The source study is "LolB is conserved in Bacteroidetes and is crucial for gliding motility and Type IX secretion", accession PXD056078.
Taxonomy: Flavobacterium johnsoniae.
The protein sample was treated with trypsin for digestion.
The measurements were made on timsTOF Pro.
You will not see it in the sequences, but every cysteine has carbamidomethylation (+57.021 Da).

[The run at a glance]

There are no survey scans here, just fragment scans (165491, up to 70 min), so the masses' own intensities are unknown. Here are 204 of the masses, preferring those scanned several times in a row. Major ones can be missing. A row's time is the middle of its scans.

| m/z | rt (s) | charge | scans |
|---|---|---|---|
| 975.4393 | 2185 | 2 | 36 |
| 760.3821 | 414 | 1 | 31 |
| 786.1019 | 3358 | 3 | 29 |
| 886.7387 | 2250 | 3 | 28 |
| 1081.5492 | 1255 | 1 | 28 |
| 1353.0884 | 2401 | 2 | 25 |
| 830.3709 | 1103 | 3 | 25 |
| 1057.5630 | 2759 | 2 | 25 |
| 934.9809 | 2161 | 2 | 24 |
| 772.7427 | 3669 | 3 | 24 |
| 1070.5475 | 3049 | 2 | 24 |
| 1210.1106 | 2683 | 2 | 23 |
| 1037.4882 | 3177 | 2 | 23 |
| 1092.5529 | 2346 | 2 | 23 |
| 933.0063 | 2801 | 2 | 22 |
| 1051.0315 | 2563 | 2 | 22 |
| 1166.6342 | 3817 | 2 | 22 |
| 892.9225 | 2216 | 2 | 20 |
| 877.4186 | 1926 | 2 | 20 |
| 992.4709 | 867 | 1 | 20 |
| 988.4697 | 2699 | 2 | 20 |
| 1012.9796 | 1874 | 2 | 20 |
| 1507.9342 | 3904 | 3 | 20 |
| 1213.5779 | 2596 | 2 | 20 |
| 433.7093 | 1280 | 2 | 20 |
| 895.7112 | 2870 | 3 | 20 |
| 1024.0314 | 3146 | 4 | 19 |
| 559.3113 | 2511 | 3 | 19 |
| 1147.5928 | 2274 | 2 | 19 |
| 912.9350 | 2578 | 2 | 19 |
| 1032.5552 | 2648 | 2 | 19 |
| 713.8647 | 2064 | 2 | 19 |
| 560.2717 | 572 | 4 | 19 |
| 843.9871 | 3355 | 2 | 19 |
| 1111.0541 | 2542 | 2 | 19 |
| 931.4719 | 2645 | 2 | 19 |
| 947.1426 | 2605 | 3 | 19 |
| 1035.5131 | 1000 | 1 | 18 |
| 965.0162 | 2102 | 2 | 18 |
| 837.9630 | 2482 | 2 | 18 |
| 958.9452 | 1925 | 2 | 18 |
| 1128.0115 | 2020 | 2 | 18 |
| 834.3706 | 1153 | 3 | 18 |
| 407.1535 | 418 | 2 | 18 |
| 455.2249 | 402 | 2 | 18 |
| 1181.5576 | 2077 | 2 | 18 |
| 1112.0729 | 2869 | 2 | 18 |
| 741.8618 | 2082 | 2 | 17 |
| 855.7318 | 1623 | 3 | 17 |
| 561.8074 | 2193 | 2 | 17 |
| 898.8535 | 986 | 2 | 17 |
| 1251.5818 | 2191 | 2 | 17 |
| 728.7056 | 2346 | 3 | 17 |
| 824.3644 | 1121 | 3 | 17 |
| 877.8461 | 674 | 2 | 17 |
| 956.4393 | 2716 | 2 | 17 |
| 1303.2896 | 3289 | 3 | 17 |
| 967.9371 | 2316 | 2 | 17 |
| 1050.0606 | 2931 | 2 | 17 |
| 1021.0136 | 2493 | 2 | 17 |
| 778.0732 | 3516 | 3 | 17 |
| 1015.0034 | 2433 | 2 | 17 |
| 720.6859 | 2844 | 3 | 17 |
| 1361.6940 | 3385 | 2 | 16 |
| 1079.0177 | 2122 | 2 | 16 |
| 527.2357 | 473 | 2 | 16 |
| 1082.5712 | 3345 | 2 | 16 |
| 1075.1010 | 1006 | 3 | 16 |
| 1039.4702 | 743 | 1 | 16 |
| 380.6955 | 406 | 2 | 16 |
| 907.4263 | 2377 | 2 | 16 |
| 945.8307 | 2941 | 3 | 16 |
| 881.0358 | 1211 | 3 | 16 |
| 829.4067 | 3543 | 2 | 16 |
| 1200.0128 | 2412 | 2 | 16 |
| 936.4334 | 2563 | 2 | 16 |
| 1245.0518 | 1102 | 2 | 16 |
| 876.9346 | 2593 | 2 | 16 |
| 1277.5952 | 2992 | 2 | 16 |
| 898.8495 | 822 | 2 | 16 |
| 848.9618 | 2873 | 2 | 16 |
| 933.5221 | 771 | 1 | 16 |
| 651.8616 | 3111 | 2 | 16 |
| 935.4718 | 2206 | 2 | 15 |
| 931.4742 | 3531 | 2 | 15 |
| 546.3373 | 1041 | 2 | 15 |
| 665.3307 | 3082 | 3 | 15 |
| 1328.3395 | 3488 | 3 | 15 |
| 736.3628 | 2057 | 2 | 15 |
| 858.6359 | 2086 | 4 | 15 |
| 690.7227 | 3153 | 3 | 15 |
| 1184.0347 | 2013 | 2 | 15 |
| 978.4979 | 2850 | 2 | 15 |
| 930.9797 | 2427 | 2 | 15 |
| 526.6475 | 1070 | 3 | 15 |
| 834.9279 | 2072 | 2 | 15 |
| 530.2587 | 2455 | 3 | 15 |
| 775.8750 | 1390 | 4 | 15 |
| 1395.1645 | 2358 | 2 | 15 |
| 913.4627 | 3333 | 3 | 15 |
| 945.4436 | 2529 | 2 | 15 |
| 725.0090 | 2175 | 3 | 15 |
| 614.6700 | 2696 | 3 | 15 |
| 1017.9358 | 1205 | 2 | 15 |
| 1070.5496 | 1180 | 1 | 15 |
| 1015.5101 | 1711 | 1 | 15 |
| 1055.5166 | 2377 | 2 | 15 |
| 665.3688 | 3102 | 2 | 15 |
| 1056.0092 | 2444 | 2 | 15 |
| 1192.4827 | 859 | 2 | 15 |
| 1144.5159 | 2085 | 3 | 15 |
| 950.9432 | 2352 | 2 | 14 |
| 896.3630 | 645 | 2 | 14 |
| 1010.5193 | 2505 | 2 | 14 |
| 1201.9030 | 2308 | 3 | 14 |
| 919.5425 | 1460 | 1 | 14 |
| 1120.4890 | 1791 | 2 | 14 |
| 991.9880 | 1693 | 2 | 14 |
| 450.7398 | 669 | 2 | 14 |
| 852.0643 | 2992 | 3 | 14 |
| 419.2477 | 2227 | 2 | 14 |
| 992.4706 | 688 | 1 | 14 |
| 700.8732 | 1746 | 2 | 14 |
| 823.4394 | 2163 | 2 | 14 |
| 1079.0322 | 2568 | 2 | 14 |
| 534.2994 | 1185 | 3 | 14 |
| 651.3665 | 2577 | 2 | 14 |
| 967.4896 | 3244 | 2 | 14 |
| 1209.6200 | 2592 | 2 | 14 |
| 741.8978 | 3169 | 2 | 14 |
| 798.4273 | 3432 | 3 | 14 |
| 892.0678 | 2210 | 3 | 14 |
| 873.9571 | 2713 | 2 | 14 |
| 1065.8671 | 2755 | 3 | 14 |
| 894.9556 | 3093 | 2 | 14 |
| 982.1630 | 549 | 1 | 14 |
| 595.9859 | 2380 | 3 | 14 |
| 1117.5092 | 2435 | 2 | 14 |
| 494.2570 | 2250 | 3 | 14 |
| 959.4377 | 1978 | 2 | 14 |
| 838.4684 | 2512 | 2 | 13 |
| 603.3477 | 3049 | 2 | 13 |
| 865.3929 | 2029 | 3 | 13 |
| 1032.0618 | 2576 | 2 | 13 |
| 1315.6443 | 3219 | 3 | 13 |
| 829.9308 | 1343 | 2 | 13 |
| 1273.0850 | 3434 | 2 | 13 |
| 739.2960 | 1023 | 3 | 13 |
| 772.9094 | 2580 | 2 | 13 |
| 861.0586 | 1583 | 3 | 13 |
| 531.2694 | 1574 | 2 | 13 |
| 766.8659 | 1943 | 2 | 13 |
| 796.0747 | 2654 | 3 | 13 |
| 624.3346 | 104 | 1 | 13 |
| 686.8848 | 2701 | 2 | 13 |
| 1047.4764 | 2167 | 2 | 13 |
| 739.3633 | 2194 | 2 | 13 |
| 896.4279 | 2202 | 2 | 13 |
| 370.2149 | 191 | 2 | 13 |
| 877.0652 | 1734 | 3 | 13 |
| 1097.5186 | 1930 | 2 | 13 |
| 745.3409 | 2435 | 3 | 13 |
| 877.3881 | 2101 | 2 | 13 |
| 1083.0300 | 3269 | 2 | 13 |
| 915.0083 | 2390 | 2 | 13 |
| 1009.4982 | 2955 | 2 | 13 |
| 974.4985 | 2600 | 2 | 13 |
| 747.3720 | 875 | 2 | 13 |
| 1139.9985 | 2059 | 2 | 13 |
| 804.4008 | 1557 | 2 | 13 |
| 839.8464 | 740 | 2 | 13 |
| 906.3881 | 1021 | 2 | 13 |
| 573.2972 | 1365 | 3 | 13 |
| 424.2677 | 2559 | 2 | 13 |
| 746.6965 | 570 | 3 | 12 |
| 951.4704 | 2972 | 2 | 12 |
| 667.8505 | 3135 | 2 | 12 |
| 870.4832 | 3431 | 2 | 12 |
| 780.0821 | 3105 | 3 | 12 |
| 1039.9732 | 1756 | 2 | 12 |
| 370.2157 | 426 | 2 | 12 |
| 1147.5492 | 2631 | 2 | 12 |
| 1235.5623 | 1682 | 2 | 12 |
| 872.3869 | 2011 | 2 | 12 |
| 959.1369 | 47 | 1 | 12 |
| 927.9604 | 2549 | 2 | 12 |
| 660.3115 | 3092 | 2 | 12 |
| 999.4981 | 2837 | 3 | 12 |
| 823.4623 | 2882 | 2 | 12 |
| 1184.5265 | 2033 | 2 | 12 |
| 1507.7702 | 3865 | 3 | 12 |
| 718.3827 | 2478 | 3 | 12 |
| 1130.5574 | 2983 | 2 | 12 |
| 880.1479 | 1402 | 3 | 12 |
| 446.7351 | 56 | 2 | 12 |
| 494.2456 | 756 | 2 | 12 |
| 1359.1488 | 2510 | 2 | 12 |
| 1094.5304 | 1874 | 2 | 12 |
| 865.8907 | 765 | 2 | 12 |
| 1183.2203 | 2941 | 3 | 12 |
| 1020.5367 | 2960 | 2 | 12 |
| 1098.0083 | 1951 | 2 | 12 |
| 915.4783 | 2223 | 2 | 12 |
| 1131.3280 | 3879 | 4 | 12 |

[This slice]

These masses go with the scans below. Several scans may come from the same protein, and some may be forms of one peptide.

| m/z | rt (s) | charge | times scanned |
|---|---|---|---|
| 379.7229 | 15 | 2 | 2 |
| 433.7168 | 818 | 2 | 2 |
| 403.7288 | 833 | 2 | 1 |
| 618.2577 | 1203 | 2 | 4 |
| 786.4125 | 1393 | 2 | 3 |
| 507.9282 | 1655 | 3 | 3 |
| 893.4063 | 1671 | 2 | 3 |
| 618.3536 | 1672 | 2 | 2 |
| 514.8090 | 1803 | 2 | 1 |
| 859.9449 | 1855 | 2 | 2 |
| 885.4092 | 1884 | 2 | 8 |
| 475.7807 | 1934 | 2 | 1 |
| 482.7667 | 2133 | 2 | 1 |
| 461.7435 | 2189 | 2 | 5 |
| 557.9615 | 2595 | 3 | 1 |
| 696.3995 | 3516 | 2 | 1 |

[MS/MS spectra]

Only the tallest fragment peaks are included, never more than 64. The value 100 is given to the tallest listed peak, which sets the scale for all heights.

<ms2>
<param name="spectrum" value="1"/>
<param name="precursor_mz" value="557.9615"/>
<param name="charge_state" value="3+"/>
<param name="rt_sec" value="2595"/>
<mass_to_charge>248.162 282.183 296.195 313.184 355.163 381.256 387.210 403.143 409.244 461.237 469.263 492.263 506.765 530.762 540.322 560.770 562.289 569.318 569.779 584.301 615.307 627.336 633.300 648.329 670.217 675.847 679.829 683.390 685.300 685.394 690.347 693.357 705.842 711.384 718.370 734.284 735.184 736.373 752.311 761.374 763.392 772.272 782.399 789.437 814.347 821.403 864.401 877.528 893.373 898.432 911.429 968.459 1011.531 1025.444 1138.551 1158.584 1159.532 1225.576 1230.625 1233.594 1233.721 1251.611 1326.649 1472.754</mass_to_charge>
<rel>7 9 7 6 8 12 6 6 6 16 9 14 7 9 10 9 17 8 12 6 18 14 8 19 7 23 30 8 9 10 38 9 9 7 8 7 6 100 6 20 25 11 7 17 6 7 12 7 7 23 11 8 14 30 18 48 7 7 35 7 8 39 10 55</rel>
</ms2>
Interpreted peaks: y2 (248.162), b3-H2O (296.195), internal LEAF (461.237), y5 (562.289), y12++ (615.307), b13++ (648.329), y13++ (679.829), y7 (690.347), y14++ (736.373), y8 (761.374), b15++ (763.392), y9 (898.432), y10 (1011.531), y11 (1158.584)
Assignment: SILEAFIHAGAANETK - 0.99
Source protein: CTP synthase (pyrG, A5FHA4)

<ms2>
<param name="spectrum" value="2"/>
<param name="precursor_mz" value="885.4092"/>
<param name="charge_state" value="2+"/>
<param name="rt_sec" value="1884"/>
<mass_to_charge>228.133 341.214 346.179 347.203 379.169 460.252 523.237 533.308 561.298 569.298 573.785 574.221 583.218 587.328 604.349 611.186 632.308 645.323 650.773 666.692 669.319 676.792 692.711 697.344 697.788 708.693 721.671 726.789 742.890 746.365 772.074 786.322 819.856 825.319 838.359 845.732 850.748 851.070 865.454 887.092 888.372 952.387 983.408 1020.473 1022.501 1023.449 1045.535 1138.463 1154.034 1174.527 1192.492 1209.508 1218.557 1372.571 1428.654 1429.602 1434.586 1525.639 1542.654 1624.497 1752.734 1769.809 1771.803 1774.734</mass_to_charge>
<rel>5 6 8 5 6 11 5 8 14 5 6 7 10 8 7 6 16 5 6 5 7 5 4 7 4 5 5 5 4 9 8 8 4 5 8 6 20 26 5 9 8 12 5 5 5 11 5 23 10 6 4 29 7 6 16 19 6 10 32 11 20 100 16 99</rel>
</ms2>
Interpreted peaks: b2 (228.133), b3 (341.214), a5 (533.308), b5 (561.298), y15-NH3++ (819.856), y7 (838.359), y8 (952.387), y9 (1023.449), y10 (1138.463), y11-NH3 (1192.492), y11 (1209.508), y12 (1372.571), y13 (1429.602), y14-NH3 (1525.639), y14 (1542.654)
Assignment: NILGYADANSTEMNEK - 0.99
Source protein: CTP synthase (pyrG, A5FHA4)

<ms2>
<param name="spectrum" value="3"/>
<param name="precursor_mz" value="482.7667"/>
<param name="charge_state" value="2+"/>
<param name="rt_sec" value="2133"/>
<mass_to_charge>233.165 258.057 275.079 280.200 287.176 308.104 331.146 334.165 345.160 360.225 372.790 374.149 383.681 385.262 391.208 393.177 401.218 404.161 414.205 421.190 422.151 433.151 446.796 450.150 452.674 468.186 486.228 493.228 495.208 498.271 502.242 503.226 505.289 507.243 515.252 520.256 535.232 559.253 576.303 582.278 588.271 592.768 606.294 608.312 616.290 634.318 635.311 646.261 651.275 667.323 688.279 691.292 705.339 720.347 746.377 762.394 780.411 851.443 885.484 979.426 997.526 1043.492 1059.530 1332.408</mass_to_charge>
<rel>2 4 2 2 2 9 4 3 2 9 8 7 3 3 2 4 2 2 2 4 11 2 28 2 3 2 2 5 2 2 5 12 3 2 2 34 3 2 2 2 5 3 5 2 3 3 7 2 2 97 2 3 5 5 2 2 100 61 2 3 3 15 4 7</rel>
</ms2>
Interpreted peaks: internal CN (275.079), b3-H2O (280.200), internal FC (308.104), y5++ (334.165), y3 (360.225), internal CNV (374.149), internal LFC (421.190), internal FCN (422.151), y4-H2O (502.242), y4-NH3 (503.226), y4 (520.256), internal LFCN (535.232), y5 (667.323), y6 (780.411), y7 (851.443)
Assignment: LALFCNVK - 0.99
Source protein: CTP synthase (pyrG, A5FHA4)

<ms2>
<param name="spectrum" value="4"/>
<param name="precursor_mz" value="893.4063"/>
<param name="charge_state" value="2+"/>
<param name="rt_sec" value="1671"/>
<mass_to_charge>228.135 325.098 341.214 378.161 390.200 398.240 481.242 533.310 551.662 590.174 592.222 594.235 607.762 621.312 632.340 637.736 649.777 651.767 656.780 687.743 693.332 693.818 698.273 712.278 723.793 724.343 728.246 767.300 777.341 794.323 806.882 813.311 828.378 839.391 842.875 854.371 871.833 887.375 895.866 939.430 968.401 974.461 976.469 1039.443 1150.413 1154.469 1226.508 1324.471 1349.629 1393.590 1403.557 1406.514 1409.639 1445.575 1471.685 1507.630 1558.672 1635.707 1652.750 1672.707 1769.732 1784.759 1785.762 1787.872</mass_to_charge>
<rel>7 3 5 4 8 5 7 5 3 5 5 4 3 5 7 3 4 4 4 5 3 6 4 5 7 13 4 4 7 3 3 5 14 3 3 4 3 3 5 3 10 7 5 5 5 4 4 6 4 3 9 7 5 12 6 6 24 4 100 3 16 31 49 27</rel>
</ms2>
Compared with scan 2, this peptide measures about 15.99 Da heavier. Shared peaks include that scan's b2 and b3. Moved by the same mass: scan 2's y7 to 854.371, y8 to 968.401, y9 to 1039.443, y10 to 1154.469, y13 to 1445.575.
Interpreted peaks: b2 (228.135), b3 (341.214), y3 (390.200), b4 (398.240), b6 (632.340), y7 (854.371), y8 (968.401), y9 (1039.443), y10 (1154.469), y13 (1445.575), y14 (1558.672)
Assignment: NILGYADANSTEM(+15.99)NEK - 0.99
Source protein: CTP synthase (pyrG, A5FHA4)

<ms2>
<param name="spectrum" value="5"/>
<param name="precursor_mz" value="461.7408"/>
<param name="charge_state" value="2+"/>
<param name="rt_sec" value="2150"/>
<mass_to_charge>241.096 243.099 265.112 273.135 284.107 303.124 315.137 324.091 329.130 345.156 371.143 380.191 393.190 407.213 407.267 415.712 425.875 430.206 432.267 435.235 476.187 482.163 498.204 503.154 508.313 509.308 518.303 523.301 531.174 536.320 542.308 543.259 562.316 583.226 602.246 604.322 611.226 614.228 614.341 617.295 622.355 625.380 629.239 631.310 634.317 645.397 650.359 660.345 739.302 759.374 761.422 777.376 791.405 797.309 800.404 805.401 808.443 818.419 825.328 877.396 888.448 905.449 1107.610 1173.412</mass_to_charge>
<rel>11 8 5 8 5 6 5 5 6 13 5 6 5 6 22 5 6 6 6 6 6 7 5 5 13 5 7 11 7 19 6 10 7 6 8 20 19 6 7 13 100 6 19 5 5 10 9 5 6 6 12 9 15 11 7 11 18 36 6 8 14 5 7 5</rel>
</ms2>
Interpreted peaks: a2 (273.135), b2-NH3 (284.107), y3 (407.267), b4-H2O (498.204), y4 (508.313), y5 (622.355), y6-NH3 (791.405), y6 (808.443)
Assignment: NWNTFLK - 0.85
Source protein: CTP synthase (pyrG, A5FHA4)

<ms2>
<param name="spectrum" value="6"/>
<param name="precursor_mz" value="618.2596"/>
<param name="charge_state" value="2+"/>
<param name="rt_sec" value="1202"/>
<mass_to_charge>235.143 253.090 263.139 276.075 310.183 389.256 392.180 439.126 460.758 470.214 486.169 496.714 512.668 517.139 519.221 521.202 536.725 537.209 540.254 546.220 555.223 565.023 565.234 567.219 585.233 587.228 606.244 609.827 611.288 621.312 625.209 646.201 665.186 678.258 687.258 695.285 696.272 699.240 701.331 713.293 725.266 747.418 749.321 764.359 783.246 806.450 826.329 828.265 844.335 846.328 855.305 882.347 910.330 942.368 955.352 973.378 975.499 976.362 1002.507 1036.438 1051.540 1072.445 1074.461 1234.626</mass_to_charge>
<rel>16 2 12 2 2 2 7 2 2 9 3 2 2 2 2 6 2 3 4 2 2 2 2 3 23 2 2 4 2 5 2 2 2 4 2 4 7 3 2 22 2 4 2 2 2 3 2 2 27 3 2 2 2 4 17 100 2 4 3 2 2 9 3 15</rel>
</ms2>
Interpreted peaks: a2 (235.143), b2 (263.139), b3 (392.180), internal DCY (439.126), y8++ (536.725), y4-H2O (567.219), y4 (585.233), y5-H2O (695.285), y5-NH3 (696.272), y5 (713.293), y6-H2O (826.329), y6 (844.335), y7 (973.378), y8 (1072.445)
Assignment: YVEMQDCYK - 0.99
Source protein: CTP synthase (pyrG, A5FHA4)

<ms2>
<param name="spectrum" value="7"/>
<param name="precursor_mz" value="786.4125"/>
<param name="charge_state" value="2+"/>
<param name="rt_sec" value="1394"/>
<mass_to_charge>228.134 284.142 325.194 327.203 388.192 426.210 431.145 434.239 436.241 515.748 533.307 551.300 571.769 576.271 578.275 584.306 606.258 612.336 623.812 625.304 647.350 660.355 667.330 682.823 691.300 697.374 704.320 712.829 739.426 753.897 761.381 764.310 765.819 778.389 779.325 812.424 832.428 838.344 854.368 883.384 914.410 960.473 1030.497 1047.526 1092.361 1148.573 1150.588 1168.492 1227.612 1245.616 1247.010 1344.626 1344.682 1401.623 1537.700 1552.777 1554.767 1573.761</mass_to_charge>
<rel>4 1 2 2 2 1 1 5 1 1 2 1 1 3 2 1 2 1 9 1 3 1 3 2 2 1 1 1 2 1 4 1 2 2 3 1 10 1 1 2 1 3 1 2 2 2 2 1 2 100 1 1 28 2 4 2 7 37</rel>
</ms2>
Interpreted peaks: b2 (228.134), b3 (327.203), y4 (434.239), y10-NH3++ (515.748), y5 (533.307), b6 (612.336), y6 (647.350), y7 (761.381), y8 (832.428), y9 (960.473), y10-NH3 (1030.497), y10 (1047.526), y11 (1148.573), y12-H2O (1227.612), y12 (1245.616), y13 (1344.682)
Assignment: LNVPTSQANNVTTGR - 0.99
Source protein: CTP synthase (pyrG, A5FHA4)

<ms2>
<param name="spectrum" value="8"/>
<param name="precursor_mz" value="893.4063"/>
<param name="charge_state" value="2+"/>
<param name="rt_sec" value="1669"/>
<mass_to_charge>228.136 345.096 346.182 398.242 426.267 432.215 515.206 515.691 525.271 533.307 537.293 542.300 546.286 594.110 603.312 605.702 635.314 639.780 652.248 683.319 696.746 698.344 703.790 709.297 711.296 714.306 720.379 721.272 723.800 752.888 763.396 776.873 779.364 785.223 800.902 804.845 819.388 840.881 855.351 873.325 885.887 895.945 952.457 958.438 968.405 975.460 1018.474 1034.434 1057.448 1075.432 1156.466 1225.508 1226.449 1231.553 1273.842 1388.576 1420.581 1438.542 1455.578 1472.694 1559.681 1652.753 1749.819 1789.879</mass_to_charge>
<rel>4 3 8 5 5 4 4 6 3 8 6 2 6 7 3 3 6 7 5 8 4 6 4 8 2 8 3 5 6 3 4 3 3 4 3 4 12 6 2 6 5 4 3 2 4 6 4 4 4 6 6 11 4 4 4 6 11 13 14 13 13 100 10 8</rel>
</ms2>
The same precursor as scan 4 and at about the same time. Shared peaks include scan 4's b2, b4 and y8.
Interpreted peaks: b2 (228.136), b4 (398.242), y8 (968.405), y11 (1225.508), y12 (1388.576)
Assignment: NILGYADANSTEM(+15.99)NEK - 0.90
Source protein: CTP synthase (pyrG, A5FHA4)

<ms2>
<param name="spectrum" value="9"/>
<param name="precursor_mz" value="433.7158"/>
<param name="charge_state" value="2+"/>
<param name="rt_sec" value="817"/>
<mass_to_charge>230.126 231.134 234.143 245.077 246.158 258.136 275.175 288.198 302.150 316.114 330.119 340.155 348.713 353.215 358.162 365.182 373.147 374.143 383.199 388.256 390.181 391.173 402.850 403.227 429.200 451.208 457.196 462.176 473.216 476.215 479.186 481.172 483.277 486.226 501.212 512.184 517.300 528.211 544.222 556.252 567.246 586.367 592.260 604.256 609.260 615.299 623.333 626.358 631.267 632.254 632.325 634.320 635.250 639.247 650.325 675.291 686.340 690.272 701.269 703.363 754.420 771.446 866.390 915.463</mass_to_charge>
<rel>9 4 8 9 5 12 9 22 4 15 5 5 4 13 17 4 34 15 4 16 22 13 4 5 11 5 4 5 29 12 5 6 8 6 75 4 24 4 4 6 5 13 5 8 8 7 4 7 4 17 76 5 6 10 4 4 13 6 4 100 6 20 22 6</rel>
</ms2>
Interpreted peaks: y2 (275.175), internal ADE (316.114), internal DEL (358.162), y3 (388.256), internal ADEL (429.200), b4 (479.186), y4 (517.300), b5 (592.260), y5-NH3 (615.299), y5 (632.325), y6-NH3 (686.340), y6 (703.363)
Assignment: YADELQK - 0.99
Source protein: CTP synthase (pyrG, A5FHA4)

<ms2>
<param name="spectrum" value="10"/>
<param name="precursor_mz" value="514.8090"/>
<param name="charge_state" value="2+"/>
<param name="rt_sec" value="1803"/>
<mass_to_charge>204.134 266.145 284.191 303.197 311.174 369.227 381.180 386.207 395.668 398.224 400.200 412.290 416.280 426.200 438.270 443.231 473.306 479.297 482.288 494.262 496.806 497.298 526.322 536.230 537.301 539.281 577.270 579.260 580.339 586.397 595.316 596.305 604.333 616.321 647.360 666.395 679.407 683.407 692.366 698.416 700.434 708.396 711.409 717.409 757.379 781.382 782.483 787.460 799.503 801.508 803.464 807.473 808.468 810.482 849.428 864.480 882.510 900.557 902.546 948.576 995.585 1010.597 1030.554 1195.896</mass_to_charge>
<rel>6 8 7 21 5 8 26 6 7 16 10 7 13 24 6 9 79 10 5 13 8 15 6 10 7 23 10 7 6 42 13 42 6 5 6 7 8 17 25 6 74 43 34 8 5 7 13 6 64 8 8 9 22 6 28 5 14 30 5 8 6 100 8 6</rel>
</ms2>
Interpreted peaks: y2 (204.134), y3 (303.197), b3-H2O (311.174), y4 (416.280), b4-NH3 (426.200), b4 (443.231), y5 (473.306), b5-NH3 (539.281), y6 (586.397), b6-H2O (595.316), b6-NH3 (596.305), y7-NH3 (683.407), y7 (700.434), b7-H2O (708.396), y8-NH3 (782.483), y8 (799.503), b8-H2O (807.473), b8-NH3 (808.468), b9-H2O (864.480), b9 (882.510), y9 (900.557)
Assignment: QTVNIGLVGK - 0.99
Source protein: CTP synthase (pyrG, A5FHA4)

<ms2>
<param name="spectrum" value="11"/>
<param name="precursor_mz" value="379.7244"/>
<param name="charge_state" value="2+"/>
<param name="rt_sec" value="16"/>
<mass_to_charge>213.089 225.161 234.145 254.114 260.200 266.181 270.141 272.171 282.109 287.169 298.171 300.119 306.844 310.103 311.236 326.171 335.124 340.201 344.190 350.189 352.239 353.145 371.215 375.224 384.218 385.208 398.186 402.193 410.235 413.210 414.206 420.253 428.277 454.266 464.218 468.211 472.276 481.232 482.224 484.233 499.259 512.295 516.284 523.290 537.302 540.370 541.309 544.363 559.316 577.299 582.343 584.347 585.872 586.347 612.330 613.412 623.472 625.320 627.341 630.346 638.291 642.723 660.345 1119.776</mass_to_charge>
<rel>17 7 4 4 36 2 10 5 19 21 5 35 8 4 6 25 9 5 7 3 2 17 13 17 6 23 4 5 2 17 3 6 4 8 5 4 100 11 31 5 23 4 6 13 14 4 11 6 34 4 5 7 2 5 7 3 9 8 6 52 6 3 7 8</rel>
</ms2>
Interpreted peaks: internal PD (213.089), y2 (260.200), b3-NH3 (270.141), internal SPD-H2O (282.109), b3 (287.169), internal SPD (300.119), internal PDL (326.171), precursor-NH3++ (371.215), y3 (375.224), b4 (384.218), y4-H2O (454.266), y4 (472.276), b5-H2O (481.232), b5-NH3 (482.224), b5 (499.259), y5 (559.316), b6 (612.330), y6 (630.346)
Assignment: KASPDLK - 0.99
Source protein: CTP synthase (pyrG, A5FHA4)

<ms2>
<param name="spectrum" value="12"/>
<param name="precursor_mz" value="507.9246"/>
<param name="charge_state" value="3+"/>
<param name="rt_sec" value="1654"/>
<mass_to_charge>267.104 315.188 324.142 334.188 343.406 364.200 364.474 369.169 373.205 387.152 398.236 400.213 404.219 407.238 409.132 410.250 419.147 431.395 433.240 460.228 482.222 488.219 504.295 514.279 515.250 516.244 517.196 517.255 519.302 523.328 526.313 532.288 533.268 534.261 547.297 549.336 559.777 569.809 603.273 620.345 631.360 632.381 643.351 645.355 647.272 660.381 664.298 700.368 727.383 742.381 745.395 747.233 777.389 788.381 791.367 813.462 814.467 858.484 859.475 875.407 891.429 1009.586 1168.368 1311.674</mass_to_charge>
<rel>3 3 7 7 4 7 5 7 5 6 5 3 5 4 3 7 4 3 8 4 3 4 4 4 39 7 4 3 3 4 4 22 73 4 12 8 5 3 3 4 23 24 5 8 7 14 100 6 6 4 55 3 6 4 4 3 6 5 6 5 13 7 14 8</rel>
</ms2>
Interpreted peaks: y5-NH3++ (324.142), internal HPV (334.188), b7-H2O++ (364.200), b7++ (373.205), internal EEQ (387.152), y3 (404.219), internal NLME (488.219), a5 (504.295), b5-H2O (514.279), y4-H2O (515.250), internal PVVNL (523.328), b5 (532.288), b6 (631.360), y5-NH3 (647.272), y5 (664.298), b7-H2O (727.383), b7 (745.395), y6 (777.389), b8 (858.484), y7 (891.429)
Assignment: TPHPVVNLMEEQK - 0.90
Source protein: CTP synthase (pyrG, A5FHA4)

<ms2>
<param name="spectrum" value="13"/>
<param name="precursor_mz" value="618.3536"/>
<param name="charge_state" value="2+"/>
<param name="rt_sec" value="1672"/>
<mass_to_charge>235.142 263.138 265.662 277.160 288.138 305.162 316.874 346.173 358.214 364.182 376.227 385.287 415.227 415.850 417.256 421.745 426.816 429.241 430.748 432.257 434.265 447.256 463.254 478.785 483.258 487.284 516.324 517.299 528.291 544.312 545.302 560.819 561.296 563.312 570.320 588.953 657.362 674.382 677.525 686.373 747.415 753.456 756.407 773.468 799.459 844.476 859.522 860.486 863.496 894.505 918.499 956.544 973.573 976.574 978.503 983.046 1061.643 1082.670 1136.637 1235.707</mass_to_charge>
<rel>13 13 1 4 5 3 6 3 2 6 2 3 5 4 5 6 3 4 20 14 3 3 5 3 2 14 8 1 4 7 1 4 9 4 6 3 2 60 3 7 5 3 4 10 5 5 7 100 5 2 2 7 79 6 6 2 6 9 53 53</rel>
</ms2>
Interpreted peaks: a2 (235.142), b2 (263.138), b3-H2O (358.214), b3 (376.227), y3-NH3 (415.227), y7-H2O++ (421.745), y7++ (430.748), y3 (432.257), b4 (463.254), y8++ (487.284), b5-H2O (544.312), y4 (561.296), y5-NH3 (657.362), y5 (674.382), y7 (860.486), y8-NH3 (956.544), y8 (973.573), y9 (1136.637), precursor (1235.707)
Assignment: VYLSVIEKER - 0.99
Source protein: CTP synthase (pyrG, A5FHA4)

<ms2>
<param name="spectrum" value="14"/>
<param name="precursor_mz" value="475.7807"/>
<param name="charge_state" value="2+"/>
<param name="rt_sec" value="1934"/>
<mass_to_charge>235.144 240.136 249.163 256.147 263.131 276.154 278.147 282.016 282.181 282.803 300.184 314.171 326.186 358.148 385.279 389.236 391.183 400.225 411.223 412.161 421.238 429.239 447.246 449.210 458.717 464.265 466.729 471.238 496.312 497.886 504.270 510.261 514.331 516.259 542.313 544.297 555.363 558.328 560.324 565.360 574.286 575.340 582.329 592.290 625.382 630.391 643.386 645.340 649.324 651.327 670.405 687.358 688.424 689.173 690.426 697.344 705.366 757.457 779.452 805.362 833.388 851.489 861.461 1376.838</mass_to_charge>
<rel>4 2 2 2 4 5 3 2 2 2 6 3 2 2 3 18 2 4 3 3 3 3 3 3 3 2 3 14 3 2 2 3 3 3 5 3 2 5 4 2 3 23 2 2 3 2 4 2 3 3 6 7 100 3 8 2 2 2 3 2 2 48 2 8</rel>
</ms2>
Relative to scan 13, the neutral mass is about 285.15 Da lighter. Moved by the same mass: scan 13's y4 to 276.154 (y2 here), y5 to 389.236 (y3 here), y7 to 575.340 (y5 here), y8 to 688.424 (y6 here), y9 to 851.489 (y7 here).
Interpreted peaks: a2 (235.144), y2 (276.154), y3 (389.236), y5 (575.340), y6-H2O (670.405), y6 (688.424), y7 (851.489)
Assignment: VYLSVIEK - 0.99
Source protein: CTP synthase (pyrG, A5FHA4)

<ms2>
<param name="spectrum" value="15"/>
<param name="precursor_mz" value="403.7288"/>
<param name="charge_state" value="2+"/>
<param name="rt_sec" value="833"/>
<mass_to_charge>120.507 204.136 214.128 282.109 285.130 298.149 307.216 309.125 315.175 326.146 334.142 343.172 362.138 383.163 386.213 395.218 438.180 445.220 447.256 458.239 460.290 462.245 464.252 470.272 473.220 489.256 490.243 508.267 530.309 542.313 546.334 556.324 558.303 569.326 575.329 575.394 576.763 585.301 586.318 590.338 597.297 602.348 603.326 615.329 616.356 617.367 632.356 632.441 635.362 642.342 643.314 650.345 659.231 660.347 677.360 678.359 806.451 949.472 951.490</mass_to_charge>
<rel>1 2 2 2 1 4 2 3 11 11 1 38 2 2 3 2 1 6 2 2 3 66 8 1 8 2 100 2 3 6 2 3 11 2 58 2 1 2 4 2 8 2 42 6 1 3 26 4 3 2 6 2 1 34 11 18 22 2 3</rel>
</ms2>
Interpreted peaks: y2 (204.136), b2 (214.128), a3 (315.175), b3-NH3 (326.146), internal GEF (334.142), b3 (343.172), precursor-NH3++ (395.218), y4-NH3 (447.256), a4 (462.245), b4-NH3 (473.220), b4 (490.243), y5-H2O (575.329), b5 (603.326), a6 (632.356), b6-H2O (642.342), b6-NH3 (643.314), y6 (650.345), b6 (660.347), precursor (806.451)
Assignment: RGEFLGK - 0.98
Source protein: CTP synthase (pyrG, A5FHA4)

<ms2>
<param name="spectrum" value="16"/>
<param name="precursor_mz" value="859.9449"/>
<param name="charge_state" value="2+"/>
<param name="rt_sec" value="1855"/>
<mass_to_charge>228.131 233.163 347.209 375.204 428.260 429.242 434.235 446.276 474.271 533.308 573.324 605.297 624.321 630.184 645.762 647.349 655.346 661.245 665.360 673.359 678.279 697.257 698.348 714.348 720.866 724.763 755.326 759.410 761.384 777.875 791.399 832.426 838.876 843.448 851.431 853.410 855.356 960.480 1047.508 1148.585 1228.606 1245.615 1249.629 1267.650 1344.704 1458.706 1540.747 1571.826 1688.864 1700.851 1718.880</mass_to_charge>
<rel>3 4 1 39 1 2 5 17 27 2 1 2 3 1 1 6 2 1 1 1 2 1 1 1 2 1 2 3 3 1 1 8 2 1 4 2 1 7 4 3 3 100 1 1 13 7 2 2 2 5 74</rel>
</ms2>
Against scan 7, this peptide measures about 147.06 Da heavier. The peaks in common include scan 7's y6, y7, y8, y9, y10, y11, y12 and y13. Moved by the same mass: scan 7's b2 to 375.204 (b3 here), b3 to 474.271 (b4 here), b6 to 759.410 (b7 here).
Interpreted peaks: a2 (233.163), a3 (347.209), b3 (375.204), y4 (434.235), a4 (446.276), b4 (474.271), y5 (533.308), y6 (647.349), b6-NH3 (655.346), y14-H2O++ (720.866), b7 (759.410), y7 (761.384), y8 (832.426), precursor-NH3++ (851.431), y9 (960.480), y10 (1047.508), y11 (1148.585), y12-NH3 (1228.606), y12 (1245.615), b12-H2O (1267.650), y13 (1344.704), y14 (1458.706), y15 (1571.826), precursor (1718.880)
Assignment: FLNVPTSQANNVTTGR - 0.99
Source protein: CTP synthase (pyrG, A5FHA4)

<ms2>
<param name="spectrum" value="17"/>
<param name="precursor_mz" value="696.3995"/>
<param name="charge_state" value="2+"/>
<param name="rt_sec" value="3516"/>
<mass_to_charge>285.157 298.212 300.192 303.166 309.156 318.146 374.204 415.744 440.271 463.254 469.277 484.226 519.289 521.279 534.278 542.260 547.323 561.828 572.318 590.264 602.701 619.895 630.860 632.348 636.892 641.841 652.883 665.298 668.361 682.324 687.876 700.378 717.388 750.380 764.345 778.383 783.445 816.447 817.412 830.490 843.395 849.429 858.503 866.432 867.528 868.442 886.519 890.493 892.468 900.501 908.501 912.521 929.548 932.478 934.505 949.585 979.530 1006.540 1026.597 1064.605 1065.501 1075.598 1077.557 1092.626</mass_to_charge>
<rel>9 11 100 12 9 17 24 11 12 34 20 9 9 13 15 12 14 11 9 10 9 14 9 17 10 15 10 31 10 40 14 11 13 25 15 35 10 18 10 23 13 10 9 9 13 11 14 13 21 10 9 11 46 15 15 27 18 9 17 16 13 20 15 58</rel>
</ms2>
Interpreted peaks: y6++ (415.744), b4 (463.254), y5-NH3 (700.378), y5 (717.388), y6 (830.490), y7-NH3 (912.521), y7 (929.548)
Assignment: VYLSVIEKERR - 0.35
Source protein: CTP synthase (pyrG, A5FHA4), if the peptide is right

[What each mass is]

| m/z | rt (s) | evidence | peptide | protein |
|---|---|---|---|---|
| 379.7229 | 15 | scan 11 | KASPDLK | pyrG |
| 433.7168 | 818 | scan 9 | YADELQK | pyrG |
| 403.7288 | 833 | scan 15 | RGEFLGK | pyrG |
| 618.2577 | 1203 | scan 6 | YVEMQDCYK | pyrG |
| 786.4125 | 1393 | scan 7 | LNVPTSQANNVTTGR | pyrG |
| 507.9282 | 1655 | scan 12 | TPHPVVNLMEEQK | pyrG |
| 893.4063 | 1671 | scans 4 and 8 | NILGYADANSTEM(+15.99)NEK | pyrG |
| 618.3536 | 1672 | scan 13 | VYLSVIEKER | pyrG |
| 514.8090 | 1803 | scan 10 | QTVNIGLVGK | pyrG |
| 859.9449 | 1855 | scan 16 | FLNVPTSQANNVTTGR | pyrG |
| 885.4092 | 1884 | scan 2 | NILGYADANSTEMNEK | pyrG |
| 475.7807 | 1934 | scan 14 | VYLSVIEK | pyrG |
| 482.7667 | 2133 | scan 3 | LALFCNVK | pyrG |
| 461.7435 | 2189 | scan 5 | NWNTFLK | pyrG |
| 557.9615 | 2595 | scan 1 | SILEAFIHAGAANETK | pyrG |
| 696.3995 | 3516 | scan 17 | VYLSVIEKERR (only a guess) | pyrG, if the peptide is right |

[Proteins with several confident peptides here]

- Scans 1, 2, 3, 4, 5, 6, 7, 8, 9, 10, 11, 12, 13, 14, 15 and 16: 14 peptides of CTP synthase (pyrG, A5FHA4). These scans cover residues 80-112, 227-234, 272-285, 292-326, 397-425 and 472-478 of its 537 residues. Scan 17 may belong here too.